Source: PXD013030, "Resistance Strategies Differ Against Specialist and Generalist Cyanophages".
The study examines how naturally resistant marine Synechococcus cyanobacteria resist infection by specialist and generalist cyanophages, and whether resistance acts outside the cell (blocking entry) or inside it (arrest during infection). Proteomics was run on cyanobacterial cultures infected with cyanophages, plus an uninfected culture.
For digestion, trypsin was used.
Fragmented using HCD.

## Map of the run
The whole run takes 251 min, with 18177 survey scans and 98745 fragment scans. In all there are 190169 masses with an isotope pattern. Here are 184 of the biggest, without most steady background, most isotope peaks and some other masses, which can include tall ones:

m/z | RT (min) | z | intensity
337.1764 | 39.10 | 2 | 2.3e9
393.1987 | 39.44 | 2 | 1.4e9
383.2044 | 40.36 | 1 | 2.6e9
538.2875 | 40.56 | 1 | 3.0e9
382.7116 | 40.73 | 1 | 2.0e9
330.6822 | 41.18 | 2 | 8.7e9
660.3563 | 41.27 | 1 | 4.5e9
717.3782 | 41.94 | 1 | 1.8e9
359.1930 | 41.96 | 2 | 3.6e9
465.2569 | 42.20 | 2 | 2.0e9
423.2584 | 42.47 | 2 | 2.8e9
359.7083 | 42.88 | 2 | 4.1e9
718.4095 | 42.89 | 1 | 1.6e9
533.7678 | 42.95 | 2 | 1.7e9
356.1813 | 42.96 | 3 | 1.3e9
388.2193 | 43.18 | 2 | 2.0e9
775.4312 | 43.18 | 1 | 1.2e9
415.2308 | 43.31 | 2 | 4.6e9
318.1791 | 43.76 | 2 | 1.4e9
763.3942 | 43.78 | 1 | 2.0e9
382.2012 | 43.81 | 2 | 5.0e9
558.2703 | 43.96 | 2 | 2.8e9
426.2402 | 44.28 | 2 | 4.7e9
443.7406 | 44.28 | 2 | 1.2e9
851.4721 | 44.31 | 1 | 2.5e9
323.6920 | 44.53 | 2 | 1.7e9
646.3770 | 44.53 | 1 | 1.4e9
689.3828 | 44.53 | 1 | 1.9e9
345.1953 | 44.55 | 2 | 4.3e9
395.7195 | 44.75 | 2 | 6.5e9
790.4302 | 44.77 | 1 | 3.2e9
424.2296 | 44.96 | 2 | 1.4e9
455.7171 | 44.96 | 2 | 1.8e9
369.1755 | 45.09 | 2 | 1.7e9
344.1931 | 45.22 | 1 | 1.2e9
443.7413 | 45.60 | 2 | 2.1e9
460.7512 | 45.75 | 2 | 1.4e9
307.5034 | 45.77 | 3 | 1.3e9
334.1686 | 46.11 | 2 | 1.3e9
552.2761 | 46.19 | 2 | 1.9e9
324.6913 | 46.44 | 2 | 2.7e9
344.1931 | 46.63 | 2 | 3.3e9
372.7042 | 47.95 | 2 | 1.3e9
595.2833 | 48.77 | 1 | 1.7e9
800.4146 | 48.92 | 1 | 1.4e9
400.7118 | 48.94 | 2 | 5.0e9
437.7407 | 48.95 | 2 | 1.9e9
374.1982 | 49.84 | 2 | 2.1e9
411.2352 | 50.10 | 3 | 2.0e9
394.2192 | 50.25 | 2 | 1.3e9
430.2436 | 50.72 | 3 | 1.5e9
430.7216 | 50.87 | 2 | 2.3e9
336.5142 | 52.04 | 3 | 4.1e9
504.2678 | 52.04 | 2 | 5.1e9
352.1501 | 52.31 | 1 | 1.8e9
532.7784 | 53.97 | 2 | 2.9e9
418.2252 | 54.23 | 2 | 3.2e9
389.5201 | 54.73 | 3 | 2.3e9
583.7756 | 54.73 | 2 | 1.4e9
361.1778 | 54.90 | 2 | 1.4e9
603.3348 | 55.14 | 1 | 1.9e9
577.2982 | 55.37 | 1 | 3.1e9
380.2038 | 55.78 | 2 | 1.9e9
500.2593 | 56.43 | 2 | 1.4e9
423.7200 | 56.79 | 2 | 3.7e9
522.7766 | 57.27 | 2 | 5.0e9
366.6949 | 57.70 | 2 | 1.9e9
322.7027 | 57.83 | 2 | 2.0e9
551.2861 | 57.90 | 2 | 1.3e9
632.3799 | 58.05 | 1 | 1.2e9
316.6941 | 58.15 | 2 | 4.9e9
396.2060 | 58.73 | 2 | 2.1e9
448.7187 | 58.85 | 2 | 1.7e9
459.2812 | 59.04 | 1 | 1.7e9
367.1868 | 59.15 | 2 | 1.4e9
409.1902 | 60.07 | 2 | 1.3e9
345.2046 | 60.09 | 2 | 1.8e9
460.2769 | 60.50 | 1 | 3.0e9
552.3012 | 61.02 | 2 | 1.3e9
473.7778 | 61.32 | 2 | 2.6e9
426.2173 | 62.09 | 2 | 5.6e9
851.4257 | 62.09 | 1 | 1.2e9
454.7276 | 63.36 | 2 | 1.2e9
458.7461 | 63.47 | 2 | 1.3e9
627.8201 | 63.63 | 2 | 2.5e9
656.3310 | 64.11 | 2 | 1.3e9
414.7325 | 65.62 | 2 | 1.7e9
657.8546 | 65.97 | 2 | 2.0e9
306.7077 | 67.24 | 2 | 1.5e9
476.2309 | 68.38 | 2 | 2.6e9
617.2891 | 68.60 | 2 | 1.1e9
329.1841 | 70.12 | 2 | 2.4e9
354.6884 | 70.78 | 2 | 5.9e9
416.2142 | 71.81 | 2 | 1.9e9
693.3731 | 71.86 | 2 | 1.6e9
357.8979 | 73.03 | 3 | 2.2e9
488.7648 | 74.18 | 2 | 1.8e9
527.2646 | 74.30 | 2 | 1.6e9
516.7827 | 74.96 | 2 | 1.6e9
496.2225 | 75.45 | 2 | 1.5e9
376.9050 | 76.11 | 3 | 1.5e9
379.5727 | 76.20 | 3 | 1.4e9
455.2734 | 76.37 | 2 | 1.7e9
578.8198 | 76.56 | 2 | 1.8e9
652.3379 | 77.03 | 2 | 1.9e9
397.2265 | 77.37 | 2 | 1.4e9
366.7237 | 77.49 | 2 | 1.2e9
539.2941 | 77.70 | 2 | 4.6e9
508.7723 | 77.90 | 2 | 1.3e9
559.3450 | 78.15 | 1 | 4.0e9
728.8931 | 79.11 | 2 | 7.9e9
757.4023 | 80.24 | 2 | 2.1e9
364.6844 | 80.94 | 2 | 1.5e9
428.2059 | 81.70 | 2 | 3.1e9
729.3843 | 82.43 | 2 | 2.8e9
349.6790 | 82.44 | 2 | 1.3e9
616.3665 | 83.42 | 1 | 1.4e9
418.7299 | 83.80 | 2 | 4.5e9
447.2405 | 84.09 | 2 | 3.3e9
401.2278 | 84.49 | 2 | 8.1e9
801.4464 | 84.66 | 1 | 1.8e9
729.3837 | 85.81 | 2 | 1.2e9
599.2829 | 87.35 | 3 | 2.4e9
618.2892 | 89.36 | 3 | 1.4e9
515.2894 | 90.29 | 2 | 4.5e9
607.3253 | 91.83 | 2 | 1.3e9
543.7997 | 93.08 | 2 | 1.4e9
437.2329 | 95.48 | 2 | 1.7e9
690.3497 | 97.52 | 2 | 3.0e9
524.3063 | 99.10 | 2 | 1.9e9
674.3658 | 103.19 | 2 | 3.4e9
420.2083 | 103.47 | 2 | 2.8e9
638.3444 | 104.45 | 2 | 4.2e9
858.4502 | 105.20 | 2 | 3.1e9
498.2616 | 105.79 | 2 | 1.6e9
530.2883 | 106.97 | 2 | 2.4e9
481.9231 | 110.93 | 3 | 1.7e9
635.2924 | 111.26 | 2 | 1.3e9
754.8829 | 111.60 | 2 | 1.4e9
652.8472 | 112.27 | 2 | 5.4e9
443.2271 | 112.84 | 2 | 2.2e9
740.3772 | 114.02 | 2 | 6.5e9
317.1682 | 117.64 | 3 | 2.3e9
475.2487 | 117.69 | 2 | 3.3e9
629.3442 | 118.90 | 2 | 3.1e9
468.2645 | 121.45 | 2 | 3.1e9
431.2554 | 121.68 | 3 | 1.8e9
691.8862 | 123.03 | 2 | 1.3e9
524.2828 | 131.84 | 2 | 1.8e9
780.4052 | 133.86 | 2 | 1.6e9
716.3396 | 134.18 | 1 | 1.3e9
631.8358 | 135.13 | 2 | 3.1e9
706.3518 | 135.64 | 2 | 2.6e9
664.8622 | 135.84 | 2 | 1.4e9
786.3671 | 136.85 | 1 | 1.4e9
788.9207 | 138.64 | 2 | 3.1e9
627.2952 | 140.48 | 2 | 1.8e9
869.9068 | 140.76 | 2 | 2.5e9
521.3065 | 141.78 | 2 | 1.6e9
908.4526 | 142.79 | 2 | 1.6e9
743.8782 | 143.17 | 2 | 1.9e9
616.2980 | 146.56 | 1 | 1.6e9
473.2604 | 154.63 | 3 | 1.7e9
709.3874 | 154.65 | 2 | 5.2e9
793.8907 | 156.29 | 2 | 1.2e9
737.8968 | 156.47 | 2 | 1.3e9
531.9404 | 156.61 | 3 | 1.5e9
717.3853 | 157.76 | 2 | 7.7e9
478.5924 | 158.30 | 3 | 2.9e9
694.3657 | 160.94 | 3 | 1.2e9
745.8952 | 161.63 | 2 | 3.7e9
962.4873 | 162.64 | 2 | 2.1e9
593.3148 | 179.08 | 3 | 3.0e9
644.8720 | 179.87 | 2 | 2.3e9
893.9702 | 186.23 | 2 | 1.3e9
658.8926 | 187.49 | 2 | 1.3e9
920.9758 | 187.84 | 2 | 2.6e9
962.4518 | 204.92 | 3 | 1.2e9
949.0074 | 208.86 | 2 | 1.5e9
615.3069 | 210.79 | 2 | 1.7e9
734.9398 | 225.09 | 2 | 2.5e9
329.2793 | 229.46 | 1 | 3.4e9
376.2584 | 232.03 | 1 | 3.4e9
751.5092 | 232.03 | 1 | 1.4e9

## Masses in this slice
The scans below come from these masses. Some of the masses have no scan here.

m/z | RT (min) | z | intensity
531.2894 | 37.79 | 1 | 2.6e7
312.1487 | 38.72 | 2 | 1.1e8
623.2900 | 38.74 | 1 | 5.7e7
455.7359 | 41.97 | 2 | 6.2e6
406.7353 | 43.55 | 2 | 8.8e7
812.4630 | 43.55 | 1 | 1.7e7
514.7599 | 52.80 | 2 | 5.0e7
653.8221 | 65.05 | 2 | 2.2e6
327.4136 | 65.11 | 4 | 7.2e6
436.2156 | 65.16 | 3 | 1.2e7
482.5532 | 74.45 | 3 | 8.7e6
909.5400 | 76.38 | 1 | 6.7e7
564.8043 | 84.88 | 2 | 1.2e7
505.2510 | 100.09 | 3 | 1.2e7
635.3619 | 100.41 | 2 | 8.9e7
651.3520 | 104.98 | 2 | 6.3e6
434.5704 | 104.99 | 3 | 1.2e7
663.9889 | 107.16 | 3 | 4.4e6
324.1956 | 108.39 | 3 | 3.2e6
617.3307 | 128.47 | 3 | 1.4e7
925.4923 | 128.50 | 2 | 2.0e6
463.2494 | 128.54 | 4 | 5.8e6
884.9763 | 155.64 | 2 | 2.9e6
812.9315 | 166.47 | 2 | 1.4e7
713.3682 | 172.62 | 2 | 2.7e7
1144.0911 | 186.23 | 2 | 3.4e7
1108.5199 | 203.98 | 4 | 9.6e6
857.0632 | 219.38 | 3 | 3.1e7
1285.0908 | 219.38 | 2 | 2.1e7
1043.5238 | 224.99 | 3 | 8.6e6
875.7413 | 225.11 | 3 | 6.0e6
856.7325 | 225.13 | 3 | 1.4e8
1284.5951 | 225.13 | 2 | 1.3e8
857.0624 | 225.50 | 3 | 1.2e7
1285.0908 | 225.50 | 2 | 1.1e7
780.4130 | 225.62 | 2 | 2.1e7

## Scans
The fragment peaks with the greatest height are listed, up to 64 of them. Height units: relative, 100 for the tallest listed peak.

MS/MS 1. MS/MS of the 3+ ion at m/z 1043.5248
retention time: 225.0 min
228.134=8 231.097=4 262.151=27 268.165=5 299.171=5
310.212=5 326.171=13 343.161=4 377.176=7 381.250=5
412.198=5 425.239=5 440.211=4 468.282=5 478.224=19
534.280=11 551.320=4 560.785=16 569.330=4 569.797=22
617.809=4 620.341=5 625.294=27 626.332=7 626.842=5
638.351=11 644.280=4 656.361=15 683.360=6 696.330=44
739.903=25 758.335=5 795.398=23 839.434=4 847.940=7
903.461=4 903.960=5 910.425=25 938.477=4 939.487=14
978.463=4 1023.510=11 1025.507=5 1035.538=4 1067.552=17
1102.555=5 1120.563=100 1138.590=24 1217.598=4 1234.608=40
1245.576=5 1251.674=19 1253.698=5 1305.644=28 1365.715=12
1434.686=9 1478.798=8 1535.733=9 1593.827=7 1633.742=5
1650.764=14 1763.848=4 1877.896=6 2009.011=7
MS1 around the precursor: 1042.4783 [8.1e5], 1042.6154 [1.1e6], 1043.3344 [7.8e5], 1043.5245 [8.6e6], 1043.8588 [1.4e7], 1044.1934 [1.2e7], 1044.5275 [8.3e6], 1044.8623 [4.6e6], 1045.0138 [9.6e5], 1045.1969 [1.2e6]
Labelled peaks: 228.134 -> internal-LN | 231.097 -> internal-TE | 262.151 -> y2+ | 268.165 -> internal-PVA | 299.171 -> internal-ALN | 310.212 -> b3+ | 326.171 -> internal-PLD | 343.161 -> internal-NLD | 377.176 -> y3+ | 381.250 -> b4+ | 412.198 -> internal-PWQ | 425.239 -> internal-PLDV | 440.211 -> internal-NPLD | 468.282 -> b5+ | 478.224 -> y4+ | 551.320 -> b6-H2O+ | 560.785 -> y10++ | 569.330 -> b6+ | 617.809 -> y11++ | 625.294 -> y5+ | 638.351 -> b7-H2O+ | 656.361 -> b7+ | 696.330 -> y6+ | 795.398 -> y7+ | 910.425 -> y8+ | 939.487 -> b9+ | 1023.510 -> y9+ | 1067.552 -> b10+ | 1102.555 -> y10-H2O+ | 1120.563 -> y10+ | 1138.590 -> b11+ | 1234.608 -> y11+ | 1251.674 -> b12+ | 1305.644 -> y12+ | 1365.715 -> b13+ | 1434.686 -> y13+ | 1478.798 -> b14+ | 1535.733 -> y14+ | 1593.827 -> b15+ | 1633.742 -> y15-NH3+ | 1650.764 -> y15+ | 1763.848 -> y16+ | 1877.896 -> y17+ | 2009.011 -> b19+
Call: LPVASTSPWQALNLDTEANPLDVAFTDSR (almost certain)

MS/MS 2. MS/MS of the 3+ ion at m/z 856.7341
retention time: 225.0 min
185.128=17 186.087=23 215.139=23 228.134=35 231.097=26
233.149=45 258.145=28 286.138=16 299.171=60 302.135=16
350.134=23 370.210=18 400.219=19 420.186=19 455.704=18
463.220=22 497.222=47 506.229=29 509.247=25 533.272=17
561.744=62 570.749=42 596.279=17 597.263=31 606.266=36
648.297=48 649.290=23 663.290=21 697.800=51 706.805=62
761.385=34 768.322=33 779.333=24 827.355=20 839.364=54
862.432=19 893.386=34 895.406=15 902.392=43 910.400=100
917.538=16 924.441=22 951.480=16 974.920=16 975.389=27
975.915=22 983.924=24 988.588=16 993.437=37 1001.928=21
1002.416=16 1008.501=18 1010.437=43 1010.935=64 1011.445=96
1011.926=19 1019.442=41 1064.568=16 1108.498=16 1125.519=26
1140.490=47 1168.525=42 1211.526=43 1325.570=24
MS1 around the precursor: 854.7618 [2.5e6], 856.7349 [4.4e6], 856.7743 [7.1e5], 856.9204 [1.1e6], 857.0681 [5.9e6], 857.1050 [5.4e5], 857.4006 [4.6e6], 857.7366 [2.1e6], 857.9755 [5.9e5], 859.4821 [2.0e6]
Labelled peaks: 185.128 -> internal-AI | 186.087 -> internal-AN | 215.139 -> y2-H2O+ | 228.134 -> internal-IN | 231.097 -> internal-TE | 233.149 -> y2+ | 258.145 -> internal-GLS | 299.171 -> internal-AIN | 302.135 -> internal-ATE | 350.134 -> internal-DYA | 370.210 -> internal-AINA | 400.219 -> y4-H2O+ | 420.186 -> b9++ | 455.704 -> b10++ | 463.220 -> internal-IDYA | 497.222 -> b11-H2O++ | 506.229 -> b11++ | 509.247 -> b5+ | 561.744 -> b12-H2O++ | 570.749 -> b12++ | 596.279 -> b6+ | 597.263 -> b13-H2O++ | 606.266 -> b13++ | 663.290 -> b14++ | 697.800 -> b15-H2O++ | 706.805 -> b15++ | 768.322 -> b8+ | 779.333 -> b16-H2O++ | 839.364 -> b9+ | 862.432 -> y8-H2O+ | 902.392 -> b18++ | 910.400 -> b10+ | 974.920 -> b19-H2O++ | 983.924 -> b19++ | 993.437 -> b11-H2O+ | 1010.437 -> b20-H2O++ | 1010.935 -> b20-NH3++ | 1011.445 -> b11+ | 1019.442 -> b20++ | 1140.490 -> b12+ | 1168.525 -> b23++ | 1211.526 -> b13+ | 1325.570 -> b14+
Call: SNHGLSGDAATEANSYIDYAINALT (almost certain)

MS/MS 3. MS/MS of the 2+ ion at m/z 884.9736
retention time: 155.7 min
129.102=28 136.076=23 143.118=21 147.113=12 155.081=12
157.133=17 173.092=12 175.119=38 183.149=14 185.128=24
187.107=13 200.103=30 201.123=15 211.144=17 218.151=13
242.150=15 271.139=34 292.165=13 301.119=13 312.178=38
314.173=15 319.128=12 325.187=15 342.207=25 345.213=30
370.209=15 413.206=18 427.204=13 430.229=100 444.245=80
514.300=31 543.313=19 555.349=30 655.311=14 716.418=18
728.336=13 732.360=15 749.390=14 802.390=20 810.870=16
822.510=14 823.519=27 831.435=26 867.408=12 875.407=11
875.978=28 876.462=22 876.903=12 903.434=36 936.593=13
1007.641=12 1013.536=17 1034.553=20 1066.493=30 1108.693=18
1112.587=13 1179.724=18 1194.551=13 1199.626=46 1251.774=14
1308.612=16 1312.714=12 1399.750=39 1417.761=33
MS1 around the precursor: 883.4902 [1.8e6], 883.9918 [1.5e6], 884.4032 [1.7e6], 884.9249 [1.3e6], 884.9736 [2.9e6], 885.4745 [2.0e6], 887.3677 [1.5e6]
Labelled peaks: 129.102 -> y1-H2O+ | 147.113 -> y1+ | 200.103 -> b2+ | 201.123 -> y2-NH3+ | 218.151 -> y2+ | 242.150 -> internal-AAV | 271.139 -> b3+ | 325.187 -> internal-QVP | 370.209 -> b4+ | 444.245 -> y4+ | 543.313 -> y5+ | 875.978 -> precursor-H2O++ | 876.462 -> precursor-NH3++ | 1013.536 -> y9+ | 1112.587 -> y10+ | 1199.626 -> y11+ | 1312.714 -> y12+ | 1399.750 -> y13+
Call: QAAVSISVNDLQVPEAK (almost certain)

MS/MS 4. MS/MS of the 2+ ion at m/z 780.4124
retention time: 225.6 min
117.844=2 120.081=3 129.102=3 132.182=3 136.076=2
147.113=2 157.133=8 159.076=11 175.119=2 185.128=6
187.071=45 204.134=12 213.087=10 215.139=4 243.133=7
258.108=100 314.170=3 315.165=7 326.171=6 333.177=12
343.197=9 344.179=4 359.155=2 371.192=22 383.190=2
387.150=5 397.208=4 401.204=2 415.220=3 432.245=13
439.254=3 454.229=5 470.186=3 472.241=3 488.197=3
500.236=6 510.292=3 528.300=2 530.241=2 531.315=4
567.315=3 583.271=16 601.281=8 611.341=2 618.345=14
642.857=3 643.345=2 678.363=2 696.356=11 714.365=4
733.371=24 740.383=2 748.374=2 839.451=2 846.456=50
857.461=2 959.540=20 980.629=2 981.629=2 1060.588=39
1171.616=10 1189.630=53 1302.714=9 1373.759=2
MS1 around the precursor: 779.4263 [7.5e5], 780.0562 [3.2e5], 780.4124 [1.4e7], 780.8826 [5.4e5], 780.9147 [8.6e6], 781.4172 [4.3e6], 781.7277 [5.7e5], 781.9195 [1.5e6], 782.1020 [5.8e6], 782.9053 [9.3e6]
Labelled peaks: 129.102 -> y1-H2O+ | 147.113 -> y1+ | 157.133 -> internal-AI-CO | 159.076 -> a2+ | 185.128 -> internal-AI | 187.071 -> b2+ | 204.134 -> y2+ | 215.139 -> internal-TI | 243.133 -> internal-IE | 258.108 -> b3+ | 314.170 -> internal-AIE | 315.165 -> y3-H2O+ | 326.171 -> internal-IET-H2O | 333.177 -> y3+ | 343.197 -> a4+ | 344.179 -> internal-IET | 371.192 -> b4+ | 401.204 -> internal-DSVV | 415.220 -> y4-NH3+ | 432.245 -> y4+ | 472.241 -> a5+ | 500.236 -> b5+ | 531.315 -> y5+ | 583.271 -> b6-H2O+ | 601.281 -> b6+ | 618.345 -> y6+ | 642.857 -> y12-H2O++ | 643.345 -> y12-NH3++ | 696.356 -> b7-H2O+ | 714.365 -> b7+ | 733.371 -> y7+ | 846.456 -> y8+ | 959.540 -> y9+ | 1060.588 -> y10+ | 1171.616 -> y11-H2O+ | 1189.630 -> y11+ | 1302.714 -> y12+ | 1373.759 -> y13+
Call: DAAIETIIDSVVEGK (almost certain)

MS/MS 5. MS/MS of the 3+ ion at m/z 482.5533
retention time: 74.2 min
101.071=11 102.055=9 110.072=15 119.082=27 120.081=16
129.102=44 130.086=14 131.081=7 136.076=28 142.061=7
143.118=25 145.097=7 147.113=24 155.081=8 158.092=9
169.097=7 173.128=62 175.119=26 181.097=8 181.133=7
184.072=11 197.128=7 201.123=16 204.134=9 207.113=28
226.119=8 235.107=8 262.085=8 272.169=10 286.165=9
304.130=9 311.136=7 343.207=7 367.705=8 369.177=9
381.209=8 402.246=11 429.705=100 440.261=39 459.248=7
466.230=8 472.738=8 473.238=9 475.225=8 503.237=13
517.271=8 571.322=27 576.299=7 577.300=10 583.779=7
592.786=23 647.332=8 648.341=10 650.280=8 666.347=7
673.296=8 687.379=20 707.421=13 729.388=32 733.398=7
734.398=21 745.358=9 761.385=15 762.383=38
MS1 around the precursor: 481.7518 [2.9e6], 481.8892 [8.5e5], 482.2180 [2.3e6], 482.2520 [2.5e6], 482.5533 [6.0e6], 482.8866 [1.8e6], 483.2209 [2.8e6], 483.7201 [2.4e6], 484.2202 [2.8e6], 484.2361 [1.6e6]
Labelled peaks: 110.072 -> Imm-H | 158.092 -> y1-NH3+ | 175.119 -> y1+ | 262.085 -> b2+ | 402.246 -> y4+ | 517.271 -> y5+ | 583.779 -> y12-H2O++ | 592.786 -> y12++ | 687.379 -> y7+
Call: TC(cam)GTDSHGIDLGGR (highly likely)

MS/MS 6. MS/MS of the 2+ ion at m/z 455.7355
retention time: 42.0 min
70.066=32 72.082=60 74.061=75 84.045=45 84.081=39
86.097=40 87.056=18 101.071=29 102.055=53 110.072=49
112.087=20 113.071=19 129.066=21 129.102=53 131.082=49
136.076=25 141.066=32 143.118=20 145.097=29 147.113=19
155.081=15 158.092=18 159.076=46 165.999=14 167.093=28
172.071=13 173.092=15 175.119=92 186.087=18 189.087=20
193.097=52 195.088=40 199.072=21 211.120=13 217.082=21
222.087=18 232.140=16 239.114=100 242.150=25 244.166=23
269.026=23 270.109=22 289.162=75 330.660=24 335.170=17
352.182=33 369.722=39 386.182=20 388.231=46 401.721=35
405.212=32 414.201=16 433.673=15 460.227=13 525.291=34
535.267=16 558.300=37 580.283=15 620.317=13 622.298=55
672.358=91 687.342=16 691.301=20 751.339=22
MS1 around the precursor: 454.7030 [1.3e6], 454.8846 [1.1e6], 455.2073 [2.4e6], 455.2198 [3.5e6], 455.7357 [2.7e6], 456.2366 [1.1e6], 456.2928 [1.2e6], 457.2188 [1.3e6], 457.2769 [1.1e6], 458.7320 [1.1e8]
Labelled peaks: 74.061 -> a1+ | 110.072 -> Imm-H | 112.087 -> Imm-R-NH3 | 158.092 -> y1-NH3+ | 175.119 -> y1+ | 211.120 -> a2+ | 239.114 -> b2+ | 386.182 -> b3+ | 405.212 -> y7++ | 525.291 -> y5+ | 672.358 -> y6+
Call: THFAAAHR (highly likely)
Likely co-fragmented peptide: ASESM(ox)VGGR [z=2] - 159.076 -> b2+ | 232.140 -> y2+ | 289.162 -> y3+ | 388.231 -> y4+ | 535.267 -> y5+ | 622.298 -> y6+ | 751.339 -> y7+

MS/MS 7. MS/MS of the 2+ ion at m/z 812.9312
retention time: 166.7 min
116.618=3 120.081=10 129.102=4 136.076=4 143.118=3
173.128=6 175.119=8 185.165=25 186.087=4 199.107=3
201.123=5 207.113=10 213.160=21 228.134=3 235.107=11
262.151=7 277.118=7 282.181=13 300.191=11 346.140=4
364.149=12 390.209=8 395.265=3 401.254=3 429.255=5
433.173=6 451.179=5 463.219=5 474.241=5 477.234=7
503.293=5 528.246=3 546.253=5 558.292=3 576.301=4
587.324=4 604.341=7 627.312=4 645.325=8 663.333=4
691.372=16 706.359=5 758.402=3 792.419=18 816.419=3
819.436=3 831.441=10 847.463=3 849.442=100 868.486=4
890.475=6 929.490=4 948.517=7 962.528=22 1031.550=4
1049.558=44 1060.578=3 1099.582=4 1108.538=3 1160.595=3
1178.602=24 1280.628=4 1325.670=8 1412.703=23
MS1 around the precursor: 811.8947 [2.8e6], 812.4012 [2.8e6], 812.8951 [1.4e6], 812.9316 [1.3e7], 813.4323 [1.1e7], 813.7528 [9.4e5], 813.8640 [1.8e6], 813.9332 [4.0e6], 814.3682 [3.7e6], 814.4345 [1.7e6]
Labelled peaks: 120.081 -> Imm-F | 173.128 -> internal-LS-CO | 175.119 -> y1+ | 185.165 -> a2+ | 201.123 -> internal-LS | 207.113 -> internal-SF-CO | 213.160 -> b2+ | 235.107 -> internal-SF | 262.151 -> y2+ | 277.118 -> internal-FE | 282.181 -> b3-H2O+ | 300.191 -> b3+ | 346.140 -> internal-SFE-H2O | 364.149 -> internal-SFE | 390.209 -> y3+ | 451.179 -> internal-SFES | 477.234 -> internal-LSFE | 503.293 -> y4+ | 558.292 -> b5-H2O+ | 576.301 -> b5+ | 604.341 -> y5+ | 645.325 -> b6-H2O+ | 663.333 -> b6+ | 691.372 -> y6+ | 758.402 -> b7-H2O+ | 792.419 -> y7+ | 849.442 -> y8+ | 962.528 -> y9+ | 1031.550 -> y10-H2O+ | 1049.558 -> y10+ | 1160.595 -> y11-H2O+ | 1178.602 -> y11+ | 1325.670 -> y12+ | 1412.703 -> y13+
Call: VLSFESIGTSTLQSR (almost certain)

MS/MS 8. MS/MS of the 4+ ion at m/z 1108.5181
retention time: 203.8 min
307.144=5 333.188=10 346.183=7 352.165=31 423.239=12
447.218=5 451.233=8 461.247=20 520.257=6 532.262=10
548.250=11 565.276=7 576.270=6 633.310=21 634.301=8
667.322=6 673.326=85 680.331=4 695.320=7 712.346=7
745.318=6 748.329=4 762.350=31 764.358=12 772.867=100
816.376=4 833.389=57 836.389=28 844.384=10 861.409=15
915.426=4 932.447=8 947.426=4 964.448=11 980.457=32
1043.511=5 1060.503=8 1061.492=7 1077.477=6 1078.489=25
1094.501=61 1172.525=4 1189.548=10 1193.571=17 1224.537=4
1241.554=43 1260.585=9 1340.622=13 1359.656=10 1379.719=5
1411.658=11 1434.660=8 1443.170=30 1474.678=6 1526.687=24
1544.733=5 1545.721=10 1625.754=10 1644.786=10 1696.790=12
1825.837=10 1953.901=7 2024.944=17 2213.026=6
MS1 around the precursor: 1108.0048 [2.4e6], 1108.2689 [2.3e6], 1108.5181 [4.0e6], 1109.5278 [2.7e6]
Labelled peaks: no ion series assigned
Call: no confident match

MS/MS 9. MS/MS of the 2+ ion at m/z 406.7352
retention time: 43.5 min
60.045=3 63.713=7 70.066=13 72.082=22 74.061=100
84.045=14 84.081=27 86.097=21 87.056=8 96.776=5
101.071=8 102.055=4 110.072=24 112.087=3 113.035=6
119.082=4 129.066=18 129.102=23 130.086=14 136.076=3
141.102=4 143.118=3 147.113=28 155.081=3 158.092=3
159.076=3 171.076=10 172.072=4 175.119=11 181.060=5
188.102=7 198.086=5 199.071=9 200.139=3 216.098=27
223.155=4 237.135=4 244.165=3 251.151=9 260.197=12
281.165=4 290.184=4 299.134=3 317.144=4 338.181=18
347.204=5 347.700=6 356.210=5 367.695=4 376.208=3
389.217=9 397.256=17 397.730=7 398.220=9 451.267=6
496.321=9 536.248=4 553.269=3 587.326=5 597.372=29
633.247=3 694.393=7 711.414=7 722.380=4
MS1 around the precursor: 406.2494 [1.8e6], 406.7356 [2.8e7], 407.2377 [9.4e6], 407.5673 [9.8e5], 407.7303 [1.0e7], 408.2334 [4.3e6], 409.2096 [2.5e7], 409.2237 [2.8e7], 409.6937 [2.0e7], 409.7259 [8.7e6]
Labelled peaks: 72.082 -> Imm-V | 74.061 -> a1+ | 84.081 -> Imm-K-NH3 | 86.097 -> Imm-L/I | 87.056 -> Imm-N | 110.072 -> Imm-H | 129.102 -> y1-H2O+ | 130.086 -> y1-NH3+ | 147.113 -> y1+ | 188.102 -> a2+ | 198.086 -> b2-H2O+ | 199.071 -> b2-NH3+ | 216.098 -> b2+ | 223.155 -> internal-HI-CO | 237.135 -> internal-VH | 251.151 -> internal-HI | 260.197 -> y2+ | 290.184 -> y5-H2O++ | 299.134 -> b3-H2O+ | 317.144 -> b3+ | 338.181 -> internal-TVH | 347.204 -> y6-H2O++ | 347.700 -> y6-NH3++ | 356.210 -> y6++ | 397.256 -> y3+ | 397.730 -> precursor-H2O++ | 398.220 -> precursor-NH3++ | 451.267 -> internal-TVHI | 496.321 -> y4+ | 536.248 -> b5-NH3+ | 553.269 -> b5+ | 597.372 -> y5+ | 694.393 -> y6-NH3+ | 711.414 -> y6+
Call: TNTVHIK (almost certain)

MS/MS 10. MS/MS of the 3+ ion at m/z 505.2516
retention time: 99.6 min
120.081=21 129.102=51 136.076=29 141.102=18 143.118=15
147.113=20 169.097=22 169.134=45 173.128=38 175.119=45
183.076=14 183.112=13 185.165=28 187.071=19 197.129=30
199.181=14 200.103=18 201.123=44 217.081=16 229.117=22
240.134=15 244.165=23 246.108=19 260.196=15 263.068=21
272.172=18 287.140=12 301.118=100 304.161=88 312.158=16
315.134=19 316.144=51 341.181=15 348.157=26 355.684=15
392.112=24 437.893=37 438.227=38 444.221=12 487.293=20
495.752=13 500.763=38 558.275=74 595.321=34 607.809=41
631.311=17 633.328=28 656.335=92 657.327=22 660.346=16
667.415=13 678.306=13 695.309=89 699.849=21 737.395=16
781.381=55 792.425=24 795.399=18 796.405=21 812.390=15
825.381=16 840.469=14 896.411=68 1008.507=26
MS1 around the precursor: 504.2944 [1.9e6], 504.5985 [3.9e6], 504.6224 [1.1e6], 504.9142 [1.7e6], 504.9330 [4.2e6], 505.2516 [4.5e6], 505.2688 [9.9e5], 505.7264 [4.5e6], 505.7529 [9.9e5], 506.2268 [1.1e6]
Labelled peaks: 175.119 -> y1+ | 183.076 -> b2-NH3+ | 200.103 -> b2+ | 272.172 -> y2+ | 355.684 -> y6++ | 825.381 -> y7+
Call: AQM(ox)NLLDSHDVPR as its M+2 isotope (about even)

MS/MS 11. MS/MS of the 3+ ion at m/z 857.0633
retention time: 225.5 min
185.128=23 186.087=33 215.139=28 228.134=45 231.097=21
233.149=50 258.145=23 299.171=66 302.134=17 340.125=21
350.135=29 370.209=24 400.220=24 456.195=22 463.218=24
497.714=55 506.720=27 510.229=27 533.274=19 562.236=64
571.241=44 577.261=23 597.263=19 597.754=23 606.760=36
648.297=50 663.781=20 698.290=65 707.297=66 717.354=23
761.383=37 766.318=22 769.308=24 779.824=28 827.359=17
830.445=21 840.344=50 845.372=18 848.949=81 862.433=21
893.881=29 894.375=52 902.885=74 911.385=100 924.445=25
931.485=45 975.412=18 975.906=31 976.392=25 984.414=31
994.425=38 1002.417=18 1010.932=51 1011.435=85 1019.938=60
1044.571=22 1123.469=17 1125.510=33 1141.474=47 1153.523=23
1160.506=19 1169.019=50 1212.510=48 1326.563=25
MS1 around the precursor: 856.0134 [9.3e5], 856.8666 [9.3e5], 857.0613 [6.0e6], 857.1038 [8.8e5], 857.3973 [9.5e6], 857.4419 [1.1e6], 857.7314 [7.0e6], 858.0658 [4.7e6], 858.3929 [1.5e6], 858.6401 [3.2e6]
Relative to scan 2, the neutral mass is about 0.99 Da heavier. Shared peaks include scan 2's y2+. Shifted by that mass: that scan's b5+ to 510.229, b6+ to 597.263, b8+ to 769.308, b9+ to 840.344, b10+ to 911.385.
Labelled peaks: 185.128 -> internal-AI | 186.087 -> internal-AN | 215.139 -> y2-H2O+ | 228.134 -> internal-IN | 231.097 -> internal-TE | 233.149 -> y2+ | 258.145 -> internal-GLS | 299.171 -> internal-AIN | 302.134 -> internal-ATE | 340.125 -> b3+ | 350.135 -> internal-DYA | 370.209 -> internal-AINA | 400.220 -> y4-H2O+ | 456.195 -> b10++ | 463.218 -> internal-IDYA | 497.714 -> b11-H2O++ | 506.720 -> b11++ | 510.229 -> b5+ | 562.236 -> b12-H2O++ | 571.241 -> b12++ | 597.263 -> b6+ | 597.754 -> b13-H2O++ | 606.760 -> b13++ | 663.781 -> b14++ | 698.290 -> b15-H2O++ | 707.297 -> b15++ | 769.308 -> b8+ | 779.824 -> b16-H2O++ | 840.344 -> b9+ | 845.372 -> b17++ | 862.433 -> y8-H2O+ | 893.881 -> b18-H2O++ | 894.375 -> b18-H2O++ isotope | 902.885 -> b18++ | 911.385 -> b10+ | 975.412 -> b19-H2O++ | 975.906 -> b19-NH3++ | 984.414 -> b19++ | 994.425 -> b11-H2O+ | 1010.932 -> b20-H2O++ | 1011.435 -> b20-H2O++ isotope | 1019.938 -> b20++ | 1123.469 -> b12-H2O+ | 1141.474 -> b12+ | 1160.506 -> b23-NH3++ | 1169.019 -> b23++ | 1212.510 -> b13+ | 1326.563 -> b14+
Call: SN(deam)HGLSGDAATEANSYIDYAINALT (highly likely)

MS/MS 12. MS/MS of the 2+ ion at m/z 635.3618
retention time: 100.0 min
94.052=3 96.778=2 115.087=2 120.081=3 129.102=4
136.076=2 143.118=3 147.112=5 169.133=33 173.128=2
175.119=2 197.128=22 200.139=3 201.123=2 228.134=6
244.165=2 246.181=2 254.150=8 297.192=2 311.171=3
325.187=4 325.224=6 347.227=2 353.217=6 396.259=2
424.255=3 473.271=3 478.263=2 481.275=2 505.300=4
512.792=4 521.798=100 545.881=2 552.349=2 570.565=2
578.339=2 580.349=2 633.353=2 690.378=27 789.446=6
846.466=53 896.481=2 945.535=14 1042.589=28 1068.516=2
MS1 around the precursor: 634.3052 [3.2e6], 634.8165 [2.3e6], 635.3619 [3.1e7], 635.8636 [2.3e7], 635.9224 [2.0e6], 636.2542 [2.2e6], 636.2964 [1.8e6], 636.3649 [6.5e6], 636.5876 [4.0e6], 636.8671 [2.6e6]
Labelled peaks: 129.102 -> y1-H2O+ | 147.112 -> y1+ | 169.133 -> internal-PV-CO | 173.128 -> internal-TV-CO | 197.128 -> internal-PV | 200.139 -> a3+ | 201.123 -> internal-TV | 228.134 -> b3+ | 246.181 -> y2+ | 254.150 -> internal-PVG | 297.192 -> a4+ | 325.187 -> b4+ | 347.227 -> y3+ | 353.217 -> internal-PVGV | 396.259 -> a5+ | 424.255 -> b5+ | 473.271 -> y10++ | 481.275 -> b6+ | 505.300 -> y5+ | 512.792 -> y11-H2O++ | 521.798 -> y11++ | 552.349 -> a7+ | 578.339 -> y12++ | 580.349 -> b7+ | 633.353 -> y6+ | 690.378 -> y7+ | 789.446 -> y8+ | 846.466 -> y9+ | 945.535 -> y10+ | 1042.589 -> y11+
Call: GGIPVGVGQGTTVK (almost certain)

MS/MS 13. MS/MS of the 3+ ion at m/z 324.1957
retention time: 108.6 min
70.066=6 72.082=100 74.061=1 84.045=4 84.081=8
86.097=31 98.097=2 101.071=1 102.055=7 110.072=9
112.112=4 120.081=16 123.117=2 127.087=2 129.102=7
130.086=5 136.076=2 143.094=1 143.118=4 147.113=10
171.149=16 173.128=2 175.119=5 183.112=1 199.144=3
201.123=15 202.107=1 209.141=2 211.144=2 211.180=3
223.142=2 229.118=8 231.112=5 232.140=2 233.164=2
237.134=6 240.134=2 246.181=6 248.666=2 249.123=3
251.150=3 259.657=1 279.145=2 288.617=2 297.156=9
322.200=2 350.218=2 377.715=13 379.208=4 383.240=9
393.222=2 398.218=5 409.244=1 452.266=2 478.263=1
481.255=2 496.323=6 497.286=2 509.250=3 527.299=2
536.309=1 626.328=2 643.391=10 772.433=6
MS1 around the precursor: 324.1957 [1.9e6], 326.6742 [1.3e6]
Labelled peaks: 72.082 -> Imm-V | 74.061 -> y1++ | 84.045 -> Imm-E-H2O | 84.081 -> Imm-K-NH3 | 86.097 -> Imm-L/I | 102.055 -> Imm-E | 110.072 -> Imm-H | 120.081 -> Imm-F | 129.102 -> y1-H2O+ | 130.086 -> y1-NH3+ | 147.113 -> y1+ | 171.149 -> a2+ | 199.144 -> b2+ | 201.123 -> internal-VE-CO | 209.141 -> internal-HV-CO | 229.118 -> internal-VE | 237.134 -> internal-HV | 246.181 -> y2+ | 248.666 -> y4++ | 251.150 -> internal-LH | 322.200 -> y5++ | 350.218 -> internal-LHV | 377.715 -> y6-H2O++ | 383.240 -> y3+ | 398.218 -> internal-FLH | 496.323 -> y4+ | 497.286 -> internal-FLHV | 643.391 -> y5+ | 772.433 -> y6+
Call: VVEFLHVK (almost certain)

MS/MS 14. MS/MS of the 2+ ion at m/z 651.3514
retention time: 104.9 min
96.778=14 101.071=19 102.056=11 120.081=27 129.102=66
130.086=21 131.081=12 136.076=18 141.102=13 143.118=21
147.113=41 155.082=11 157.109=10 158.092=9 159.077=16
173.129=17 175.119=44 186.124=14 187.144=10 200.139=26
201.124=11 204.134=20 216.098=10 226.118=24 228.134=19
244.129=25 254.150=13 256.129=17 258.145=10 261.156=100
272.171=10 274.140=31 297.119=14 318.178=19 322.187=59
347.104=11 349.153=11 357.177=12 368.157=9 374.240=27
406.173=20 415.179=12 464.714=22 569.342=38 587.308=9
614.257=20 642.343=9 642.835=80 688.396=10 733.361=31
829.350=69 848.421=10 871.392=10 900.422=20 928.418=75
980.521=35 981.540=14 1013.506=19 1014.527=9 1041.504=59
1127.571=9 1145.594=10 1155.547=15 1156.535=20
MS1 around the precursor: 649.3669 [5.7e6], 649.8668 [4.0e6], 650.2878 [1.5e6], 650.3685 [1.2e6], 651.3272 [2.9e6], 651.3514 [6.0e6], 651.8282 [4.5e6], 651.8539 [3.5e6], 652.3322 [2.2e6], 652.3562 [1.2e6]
Labelled peaks: 101.071 -> Imm-Q | 102.056 -> Imm-E | 120.081 -> Imm-F | 157.109 -> y1-H2O+ | 158.092 -> y1-NH3+ | 175.119 -> y1+ | 322.187 -> y2+ | 569.342 -> b5+ | 642.343 -> precursor-H2O++ | 642.835 -> precursor-NH3++ | 733.361 -> y6+ | 980.521 -> b9+ | 1145.594 -> y10+
Call: RLGLEPGQEFR (highly likely)

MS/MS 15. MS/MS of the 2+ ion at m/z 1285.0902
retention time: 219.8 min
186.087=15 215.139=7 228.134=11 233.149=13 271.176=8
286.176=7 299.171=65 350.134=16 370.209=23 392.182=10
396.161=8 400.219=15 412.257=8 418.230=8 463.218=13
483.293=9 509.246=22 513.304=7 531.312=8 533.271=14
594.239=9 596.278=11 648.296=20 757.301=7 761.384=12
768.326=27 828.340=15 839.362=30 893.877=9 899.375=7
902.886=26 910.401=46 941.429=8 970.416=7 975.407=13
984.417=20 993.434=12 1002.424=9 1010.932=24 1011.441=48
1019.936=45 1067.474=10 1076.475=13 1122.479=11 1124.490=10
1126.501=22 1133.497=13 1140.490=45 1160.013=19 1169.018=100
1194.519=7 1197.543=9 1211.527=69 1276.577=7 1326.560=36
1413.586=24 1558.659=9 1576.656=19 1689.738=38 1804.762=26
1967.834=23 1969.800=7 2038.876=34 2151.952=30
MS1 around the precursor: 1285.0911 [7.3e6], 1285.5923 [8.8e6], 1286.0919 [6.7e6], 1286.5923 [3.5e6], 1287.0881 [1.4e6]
The same neutral mass as scan 11, in a different charge state, but 6 min earlier. A modification may sit on another residue here, which would move the fragments between the two sites. Recurring here: that scan's b14+, b18++, b19++, b20++, b23++ and y2+.
Labelled peaks: 186.087 -> internal-NA | 215.139 -> y2-H2O+ | 228.134 -> internal-IN | 233.149 -> y2+ | 286.176 -> y3-H2O+ | 299.171 -> internal-AIN | 350.134 -> internal-DYA | 370.209 -> internal-AINA | 392.182 -> internal-YID | 396.161 -> b4+ | 400.219 -> y4-H2O+ | 412.257 -> internal-INAL | 418.230 -> y4+ | 463.218 -> internal-IDYA | 509.246 -> b5+ | 513.304 -> y5-H2O+ | 531.312 -> y5+ | 596.278 -> b6+ | 768.326 -> b8+ | 839.362 -> b9+ | 893.877 -> b18-H2O++ | 902.886 -> b18++ | 910.401 -> b10+ | 975.407 -> b19-H2O++ | 984.417 -> b19++ | 993.434 -> b11-H2O+ | 1010.932 -> b20-H2O++ | 1011.441 -> b11+ | 1019.936 -> b20++ | 1067.474 -> b21-H2O++ | 1076.475 -> b21++ | 1122.479 -> b12-H2O+ | 1124.490 -> b22-H2O++ | 1133.497 -> b22++ | 1140.490 -> b12+ | 1160.013 -> b23-H2O++ | 1169.018 -> b23++ | 1211.527 -> b13+ | 1276.577 -> precursor-NH3++ | 1326.560 -> b14+ | 1413.586 -> b15+ | 1576.656 -> b16+ | 1689.738 -> b17+ | 1804.762 -> b18+ | 1967.834 -> b19+ | 2038.876 -> b20+ | 2151.952 -> b21+
Call: SNHGLSGDAATEAN(deam)SYIDYAINALT (almost certain)

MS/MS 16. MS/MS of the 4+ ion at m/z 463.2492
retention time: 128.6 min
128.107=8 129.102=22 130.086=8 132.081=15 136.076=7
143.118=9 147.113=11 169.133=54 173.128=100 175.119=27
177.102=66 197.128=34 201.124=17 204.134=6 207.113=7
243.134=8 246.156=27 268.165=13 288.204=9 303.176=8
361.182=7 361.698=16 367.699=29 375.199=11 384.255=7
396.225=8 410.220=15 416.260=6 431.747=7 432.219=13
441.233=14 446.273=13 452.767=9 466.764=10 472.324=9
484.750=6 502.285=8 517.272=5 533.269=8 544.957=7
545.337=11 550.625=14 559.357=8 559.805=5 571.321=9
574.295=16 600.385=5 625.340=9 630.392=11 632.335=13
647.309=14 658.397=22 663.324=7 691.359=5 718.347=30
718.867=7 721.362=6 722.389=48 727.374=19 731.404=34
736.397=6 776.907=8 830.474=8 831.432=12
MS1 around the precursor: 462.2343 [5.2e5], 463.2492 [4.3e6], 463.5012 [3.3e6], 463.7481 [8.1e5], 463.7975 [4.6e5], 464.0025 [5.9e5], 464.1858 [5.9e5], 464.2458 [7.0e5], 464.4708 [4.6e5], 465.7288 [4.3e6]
Labelled peaks: 173.128 -> a2+ | 175.119 -> y1+ | 201.124 -> b2+ | 246.156 -> y2+ | 375.199 -> y3+ | 432.219 -> y4+ | 484.750 -> y9++ | 533.269 -> y5+ | 550.625 -> y15+++ | 647.309 -> y6+ | 663.324 -> y12++ | 718.347 -> y7+ | 718.867 -> y13-NH3++ | 727.374 -> y13++ | 776.907 -> y14++ | 831.432 -> y8+
Call: SIPVKDIEHLANTGEAR (almost certain)

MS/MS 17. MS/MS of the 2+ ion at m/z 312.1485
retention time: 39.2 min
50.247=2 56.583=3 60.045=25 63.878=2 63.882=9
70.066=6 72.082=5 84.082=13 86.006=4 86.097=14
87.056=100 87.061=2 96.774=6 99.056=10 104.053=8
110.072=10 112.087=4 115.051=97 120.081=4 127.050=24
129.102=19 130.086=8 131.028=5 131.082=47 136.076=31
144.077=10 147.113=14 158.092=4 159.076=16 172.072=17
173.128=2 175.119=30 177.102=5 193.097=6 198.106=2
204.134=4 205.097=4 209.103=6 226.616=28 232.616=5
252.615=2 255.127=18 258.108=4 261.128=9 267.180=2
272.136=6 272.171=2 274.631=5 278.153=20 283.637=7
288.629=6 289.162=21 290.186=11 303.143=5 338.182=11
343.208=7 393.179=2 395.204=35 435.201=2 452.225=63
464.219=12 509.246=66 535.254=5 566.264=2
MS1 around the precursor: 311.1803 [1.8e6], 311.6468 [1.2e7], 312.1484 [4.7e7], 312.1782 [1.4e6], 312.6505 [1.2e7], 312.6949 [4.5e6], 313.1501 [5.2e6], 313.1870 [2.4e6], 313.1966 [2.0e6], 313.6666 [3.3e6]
Labelled peaks: 87.056 -> a2+ | 112.087 -> Imm-R-NH3 | 115.051 -> b2+ | 136.076 -> Imm-Y | 144.077 -> a3+ | 158.092 -> y1-NH3+ | 172.072 -> b3+ | 175.119 -> y1+ | 226.616 -> y4++ | 255.127 -> y5++ | 283.637 -> y6++ | 303.143 -> precursor-H2O++ | 338.182 -> y2+ | 395.204 -> y3+ | 435.201 -> y4-NH3+ | 452.225 -> y4+ | 509.246 -> y5+ | 566.264 -> y6+
Call: GGGGGYR (almost certain)

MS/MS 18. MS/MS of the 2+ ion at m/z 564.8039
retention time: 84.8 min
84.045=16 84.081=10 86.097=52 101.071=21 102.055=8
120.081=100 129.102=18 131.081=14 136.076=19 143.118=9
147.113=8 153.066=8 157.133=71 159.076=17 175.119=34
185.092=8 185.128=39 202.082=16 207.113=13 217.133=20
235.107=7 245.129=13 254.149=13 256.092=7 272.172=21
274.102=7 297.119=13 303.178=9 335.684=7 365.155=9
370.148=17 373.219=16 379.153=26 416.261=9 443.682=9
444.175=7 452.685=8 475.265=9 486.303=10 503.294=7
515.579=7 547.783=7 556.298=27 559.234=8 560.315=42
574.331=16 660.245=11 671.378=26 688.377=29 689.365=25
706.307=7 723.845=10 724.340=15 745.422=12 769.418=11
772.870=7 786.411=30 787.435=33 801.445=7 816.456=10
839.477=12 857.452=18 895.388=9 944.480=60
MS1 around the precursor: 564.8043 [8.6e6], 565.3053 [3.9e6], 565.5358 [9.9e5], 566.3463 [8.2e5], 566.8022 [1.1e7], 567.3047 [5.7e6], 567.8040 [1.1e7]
Labelled peaks: 84.045 -> Imm-Q-NH3 | 86.097 -> Imm-L/I | 101.071 -> Imm-Q | 157.133 -> a2+ | 175.119 -> y1+ | 185.128 -> b2+ | 254.149 -> b3-H2O+ | 256.092 -> internal-SAD-H2O | 272.172 -> y2+ | 274.102 -> internal-SAD | 373.219 -> y3+ | 486.303 -> y4+ | 671.378 -> y6+ | 786.411 -> y7+ | 944.480 -> y9+
Call: ALSADGQLTPR (almost certain)

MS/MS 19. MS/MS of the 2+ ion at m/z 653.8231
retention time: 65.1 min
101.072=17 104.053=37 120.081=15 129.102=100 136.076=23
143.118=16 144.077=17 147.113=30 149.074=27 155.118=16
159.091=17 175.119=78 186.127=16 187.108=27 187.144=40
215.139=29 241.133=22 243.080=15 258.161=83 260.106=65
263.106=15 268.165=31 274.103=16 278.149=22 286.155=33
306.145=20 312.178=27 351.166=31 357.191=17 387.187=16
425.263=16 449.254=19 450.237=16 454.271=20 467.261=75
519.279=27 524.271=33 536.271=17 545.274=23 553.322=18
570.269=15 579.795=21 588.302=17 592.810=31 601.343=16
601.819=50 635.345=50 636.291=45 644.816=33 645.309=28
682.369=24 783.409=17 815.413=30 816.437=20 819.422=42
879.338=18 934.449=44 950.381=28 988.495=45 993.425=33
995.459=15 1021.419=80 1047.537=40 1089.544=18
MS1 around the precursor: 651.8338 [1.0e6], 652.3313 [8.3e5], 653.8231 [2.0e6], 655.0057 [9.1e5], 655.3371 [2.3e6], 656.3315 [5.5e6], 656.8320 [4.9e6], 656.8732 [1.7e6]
Labelled peaks: 101.072 -> Imm-Q | 104.053 -> Imm-M | 175.119 -> y1+ | 243.080 -> b2-NH3+ | 260.106 -> b2+ | 312.178 -> y2+ | 425.263 -> y3+ | 524.271 -> y8++ | 553.322 -> y4+ | 588.302 -> y9++ | 644.816 -> precursor-H2O++ | 645.309 -> precursor-NH3++ | 682.369 -> y5+ | 819.422 -> y6+ | 934.449 -> y7+ | 995.459 -> b8+ | 1047.537 -> y8+
Call: MQLDHEQLHR (almost certain)

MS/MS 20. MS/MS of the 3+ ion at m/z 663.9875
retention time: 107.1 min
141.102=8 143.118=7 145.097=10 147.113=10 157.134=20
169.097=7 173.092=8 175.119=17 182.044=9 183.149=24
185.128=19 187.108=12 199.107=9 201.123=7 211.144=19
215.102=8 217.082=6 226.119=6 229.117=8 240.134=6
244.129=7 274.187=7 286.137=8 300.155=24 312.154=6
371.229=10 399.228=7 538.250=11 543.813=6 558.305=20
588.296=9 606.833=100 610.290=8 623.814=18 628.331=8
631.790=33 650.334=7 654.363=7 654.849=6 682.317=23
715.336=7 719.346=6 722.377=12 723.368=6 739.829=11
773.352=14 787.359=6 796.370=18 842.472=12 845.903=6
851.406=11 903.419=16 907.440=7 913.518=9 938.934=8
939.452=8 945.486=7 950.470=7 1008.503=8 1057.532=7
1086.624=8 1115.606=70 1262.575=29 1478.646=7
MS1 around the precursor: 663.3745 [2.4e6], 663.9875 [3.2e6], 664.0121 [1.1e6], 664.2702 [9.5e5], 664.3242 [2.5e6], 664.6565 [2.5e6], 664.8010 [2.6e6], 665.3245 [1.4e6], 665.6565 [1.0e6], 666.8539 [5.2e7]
Labelled peaks: 147.113 -> y1+ | 157.134 -> a2+ | 185.128 -> b2+ | 286.137 -> internal-ADV | 300.155 -> b3+ | 371.229 -> a4+ | 399.228 -> b4+ | 631.790 -> y11++ | 682.317 -> y12++ | 739.829 -> y13++ | 787.359 -> y14-H2O++ | 796.370 -> y14++ | 845.903 -> y15++ | 903.419 -> y16++ | 907.440 -> y8+ | 938.934 -> y17++ | 1262.575 -> y11+ | 1478.646 -> y13+
Call: LADVIDTPEESDEVDKSK (almost certain)

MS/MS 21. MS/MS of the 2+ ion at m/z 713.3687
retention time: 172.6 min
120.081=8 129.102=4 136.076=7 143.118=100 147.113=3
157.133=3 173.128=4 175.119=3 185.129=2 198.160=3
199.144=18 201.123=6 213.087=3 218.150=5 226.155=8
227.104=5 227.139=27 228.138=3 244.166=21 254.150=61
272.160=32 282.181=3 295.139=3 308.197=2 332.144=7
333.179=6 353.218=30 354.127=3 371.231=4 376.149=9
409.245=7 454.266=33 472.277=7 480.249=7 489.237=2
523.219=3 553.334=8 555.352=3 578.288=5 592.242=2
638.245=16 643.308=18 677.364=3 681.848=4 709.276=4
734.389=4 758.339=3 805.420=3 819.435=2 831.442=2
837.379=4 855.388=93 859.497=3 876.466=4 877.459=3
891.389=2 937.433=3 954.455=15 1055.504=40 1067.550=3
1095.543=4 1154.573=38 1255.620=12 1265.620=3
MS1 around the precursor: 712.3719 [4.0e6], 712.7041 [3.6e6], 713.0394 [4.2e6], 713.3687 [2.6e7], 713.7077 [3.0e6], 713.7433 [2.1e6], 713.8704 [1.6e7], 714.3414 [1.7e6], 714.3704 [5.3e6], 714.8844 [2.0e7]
Labelled peaks: 120.081 -> Imm-F | 129.102 -> y1-H2O+ | 136.076 -> Imm-Y | 143.118 -> a1+ | 147.113 -> y1+ | 201.123 -> y2-NH3+ | 213.087 -> internal-PD | 218.150 -> y2+ | 244.166 -> a2+ | 254.150 -> b2-H2O+ | 272.160 -> b2+ | 333.179 -> y3+ | 353.218 -> b3-H2O+ | 371.231 -> b3+ | 376.149 -> internal-PDY | 454.266 -> b4-H2O+ | 472.277 -> b4+ | 480.249 -> y4+ | 523.219 -> internal-PDYF | 553.334 -> b5-H2O+ | 638.245 -> internal-PDYFD | 643.308 -> y5+ | 758.339 -> y6+ | 837.379 -> y7-H2O+ | 855.388 -> y7+ | 937.433 -> y8-NH3+ | 954.455 -> y8+ | 1055.504 -> y9+ | 1154.573 -> y10+ | 1255.620 -> y11+
Call: (cam)-LTVTVPDYFDAK (highly likely)

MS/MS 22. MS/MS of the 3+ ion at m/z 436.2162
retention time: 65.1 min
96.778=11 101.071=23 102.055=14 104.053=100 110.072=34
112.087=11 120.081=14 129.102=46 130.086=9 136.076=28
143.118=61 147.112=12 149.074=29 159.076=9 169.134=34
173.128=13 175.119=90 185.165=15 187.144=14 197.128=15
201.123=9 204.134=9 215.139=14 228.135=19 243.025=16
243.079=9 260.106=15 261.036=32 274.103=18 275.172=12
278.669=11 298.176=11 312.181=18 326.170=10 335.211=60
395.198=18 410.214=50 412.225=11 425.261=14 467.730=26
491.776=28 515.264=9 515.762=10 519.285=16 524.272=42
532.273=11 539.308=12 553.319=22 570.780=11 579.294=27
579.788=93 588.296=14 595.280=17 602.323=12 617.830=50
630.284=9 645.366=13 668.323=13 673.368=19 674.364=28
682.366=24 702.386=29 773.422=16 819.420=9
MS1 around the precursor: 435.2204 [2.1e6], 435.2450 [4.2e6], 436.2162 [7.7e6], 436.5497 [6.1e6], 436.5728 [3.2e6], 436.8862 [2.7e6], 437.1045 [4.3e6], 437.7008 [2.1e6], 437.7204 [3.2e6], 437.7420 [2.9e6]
Same neutral mass as scan 19, in a different charge state and at about the same time. The peaks in common include scan 19's y1+, y2+, y3+, y4+, y5+, y6+, y8++ and y9++.
Labelled peaks: 101.071 -> Imm-Q | 102.055 -> Imm-E | 104.053 -> Imm-M | 110.072 -> Imm-H | 112.087 -> Imm-R-NH3 | 175.119 -> y1+ | 243.079 -> b2-NH3+ | 260.106 -> b2+ | 312.181 -> y2+ | 410.214 -> y6++ | 425.261 -> y3+ | 467.730 -> y7++ | 515.264 -> y8-H2O++ | 515.762 -> y8-NH3++ | 524.272 -> y8++ | 553.319 -> y4+ | 579.294 -> y9-H2O++ | 579.788 -> y9-NH3++ | 588.296 -> y9++ | 682.366 -> y5+ | 819.420 -> y6+
Call: MQLDHEQLHR (almost certain)

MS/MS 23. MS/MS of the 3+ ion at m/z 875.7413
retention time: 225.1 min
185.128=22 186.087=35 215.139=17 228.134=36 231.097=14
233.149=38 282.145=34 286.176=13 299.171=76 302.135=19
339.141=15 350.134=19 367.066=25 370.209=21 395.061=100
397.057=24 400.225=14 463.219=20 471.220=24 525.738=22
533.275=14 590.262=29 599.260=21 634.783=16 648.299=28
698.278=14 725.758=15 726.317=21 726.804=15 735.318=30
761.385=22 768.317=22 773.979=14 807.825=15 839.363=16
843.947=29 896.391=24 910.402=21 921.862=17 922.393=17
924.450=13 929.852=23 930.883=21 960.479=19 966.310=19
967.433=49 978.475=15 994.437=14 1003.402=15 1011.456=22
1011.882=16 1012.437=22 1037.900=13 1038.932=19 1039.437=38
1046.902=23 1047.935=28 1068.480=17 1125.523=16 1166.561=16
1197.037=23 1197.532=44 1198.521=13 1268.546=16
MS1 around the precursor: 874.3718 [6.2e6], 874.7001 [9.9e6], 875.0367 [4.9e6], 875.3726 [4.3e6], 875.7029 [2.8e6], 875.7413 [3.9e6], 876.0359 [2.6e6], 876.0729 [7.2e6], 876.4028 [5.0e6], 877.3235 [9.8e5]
Labelled peaks: 215.139 -> y2-H2O+ | 233.149 -> y2+ | 286.176 -> y3-H2O+ | 299.171 -> internal-AIN | 339.141 -> b3+ | 350.134 -> internal-DYA | 370.209 -> internal-AINA | 400.225 -> y4-H2O+ | 463.219 -> internal-IDYA | 590.262 -> b12-H2O++ | 599.260 -> b12++ | 634.783 -> b13++ | 726.317 -> b15-H2O++ | 726.804 -> b15-NH3++ | 735.318 -> b15++ | 768.317 -> b8+ | 839.363 -> b9+ | 910.402 -> b10+ | 922.393 -> b18-NH3++ | 1011.456 -> b11+ | 1012.437 -> b19++ | 1039.437 -> b20-NH3++ | 1197.037 -> b23++ | 1197.532 -> b23++ isotope | 1268.546 -> b13+
Call: SNHGLSGDAATE(cam)ANSYIDYAINALT (less likely)

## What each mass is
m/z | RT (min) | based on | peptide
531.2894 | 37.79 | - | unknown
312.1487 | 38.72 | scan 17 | GGGGGYR
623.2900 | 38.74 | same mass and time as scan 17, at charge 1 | GGGGGYR
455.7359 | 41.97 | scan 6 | THFAAAHR
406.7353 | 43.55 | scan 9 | TNTVHIK
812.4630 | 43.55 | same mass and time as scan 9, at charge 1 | TNTVHIK
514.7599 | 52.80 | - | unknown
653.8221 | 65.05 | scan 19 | MQLDHEQLHR
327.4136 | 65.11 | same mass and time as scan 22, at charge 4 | MQLDHEQLHR
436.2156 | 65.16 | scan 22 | MQLDHEQLHR
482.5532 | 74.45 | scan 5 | TC(cam)GTDSHGIDLGGR
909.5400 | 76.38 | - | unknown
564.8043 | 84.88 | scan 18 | ALSADGQLTPR
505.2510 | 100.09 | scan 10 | AQM(ox)NLLDSHDVPR as its M+2 isotope (uncertain)
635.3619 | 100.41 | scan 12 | GGIPVGVGQGTTVK
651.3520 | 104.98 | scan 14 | RLGLEPGQEFR
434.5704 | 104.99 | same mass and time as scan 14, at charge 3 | RLGLEPGQEFR
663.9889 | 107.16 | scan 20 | LADVIDTPEESDEVDKSK
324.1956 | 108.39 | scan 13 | VVEFLHVK
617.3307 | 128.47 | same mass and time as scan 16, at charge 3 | SIPVKDIEHLANTGEAR
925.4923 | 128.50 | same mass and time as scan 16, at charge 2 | SIPVKDIEHLANTGEAR
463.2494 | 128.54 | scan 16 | SIPVKDIEHLANTGEAR
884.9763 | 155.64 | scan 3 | QAAVSISVNDLQVPEAK
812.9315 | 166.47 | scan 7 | VLSFESIGTSTLQSR
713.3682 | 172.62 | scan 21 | (cam)-LTVTVPDYFDAK
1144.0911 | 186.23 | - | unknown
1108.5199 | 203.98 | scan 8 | unknown
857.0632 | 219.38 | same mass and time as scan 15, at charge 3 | SNHGLSGDAATEAN(deam)SYIDYAINALT
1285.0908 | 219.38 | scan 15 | SNHGLSGDAATEAN(deam)SYIDYAINALT
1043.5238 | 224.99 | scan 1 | LPVASTSPWQALNLDTEANPLDVAFTDSR
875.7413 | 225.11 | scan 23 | SNHGLSGDAATE(cam)ANSYIDYAINALT (only a guess)
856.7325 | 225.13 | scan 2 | SNHGLSGDAATEANSYIDYAINALT
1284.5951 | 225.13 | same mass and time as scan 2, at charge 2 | SNHGLSGDAATEANSYIDYAINALT
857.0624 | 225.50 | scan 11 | SN(deam)HGLSGDAATEANSYIDYAINALT
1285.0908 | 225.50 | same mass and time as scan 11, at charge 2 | SN(deam)HGLSGDAATEANSYIDYAINALT
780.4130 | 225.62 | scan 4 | DAAIETIIDSVVEGK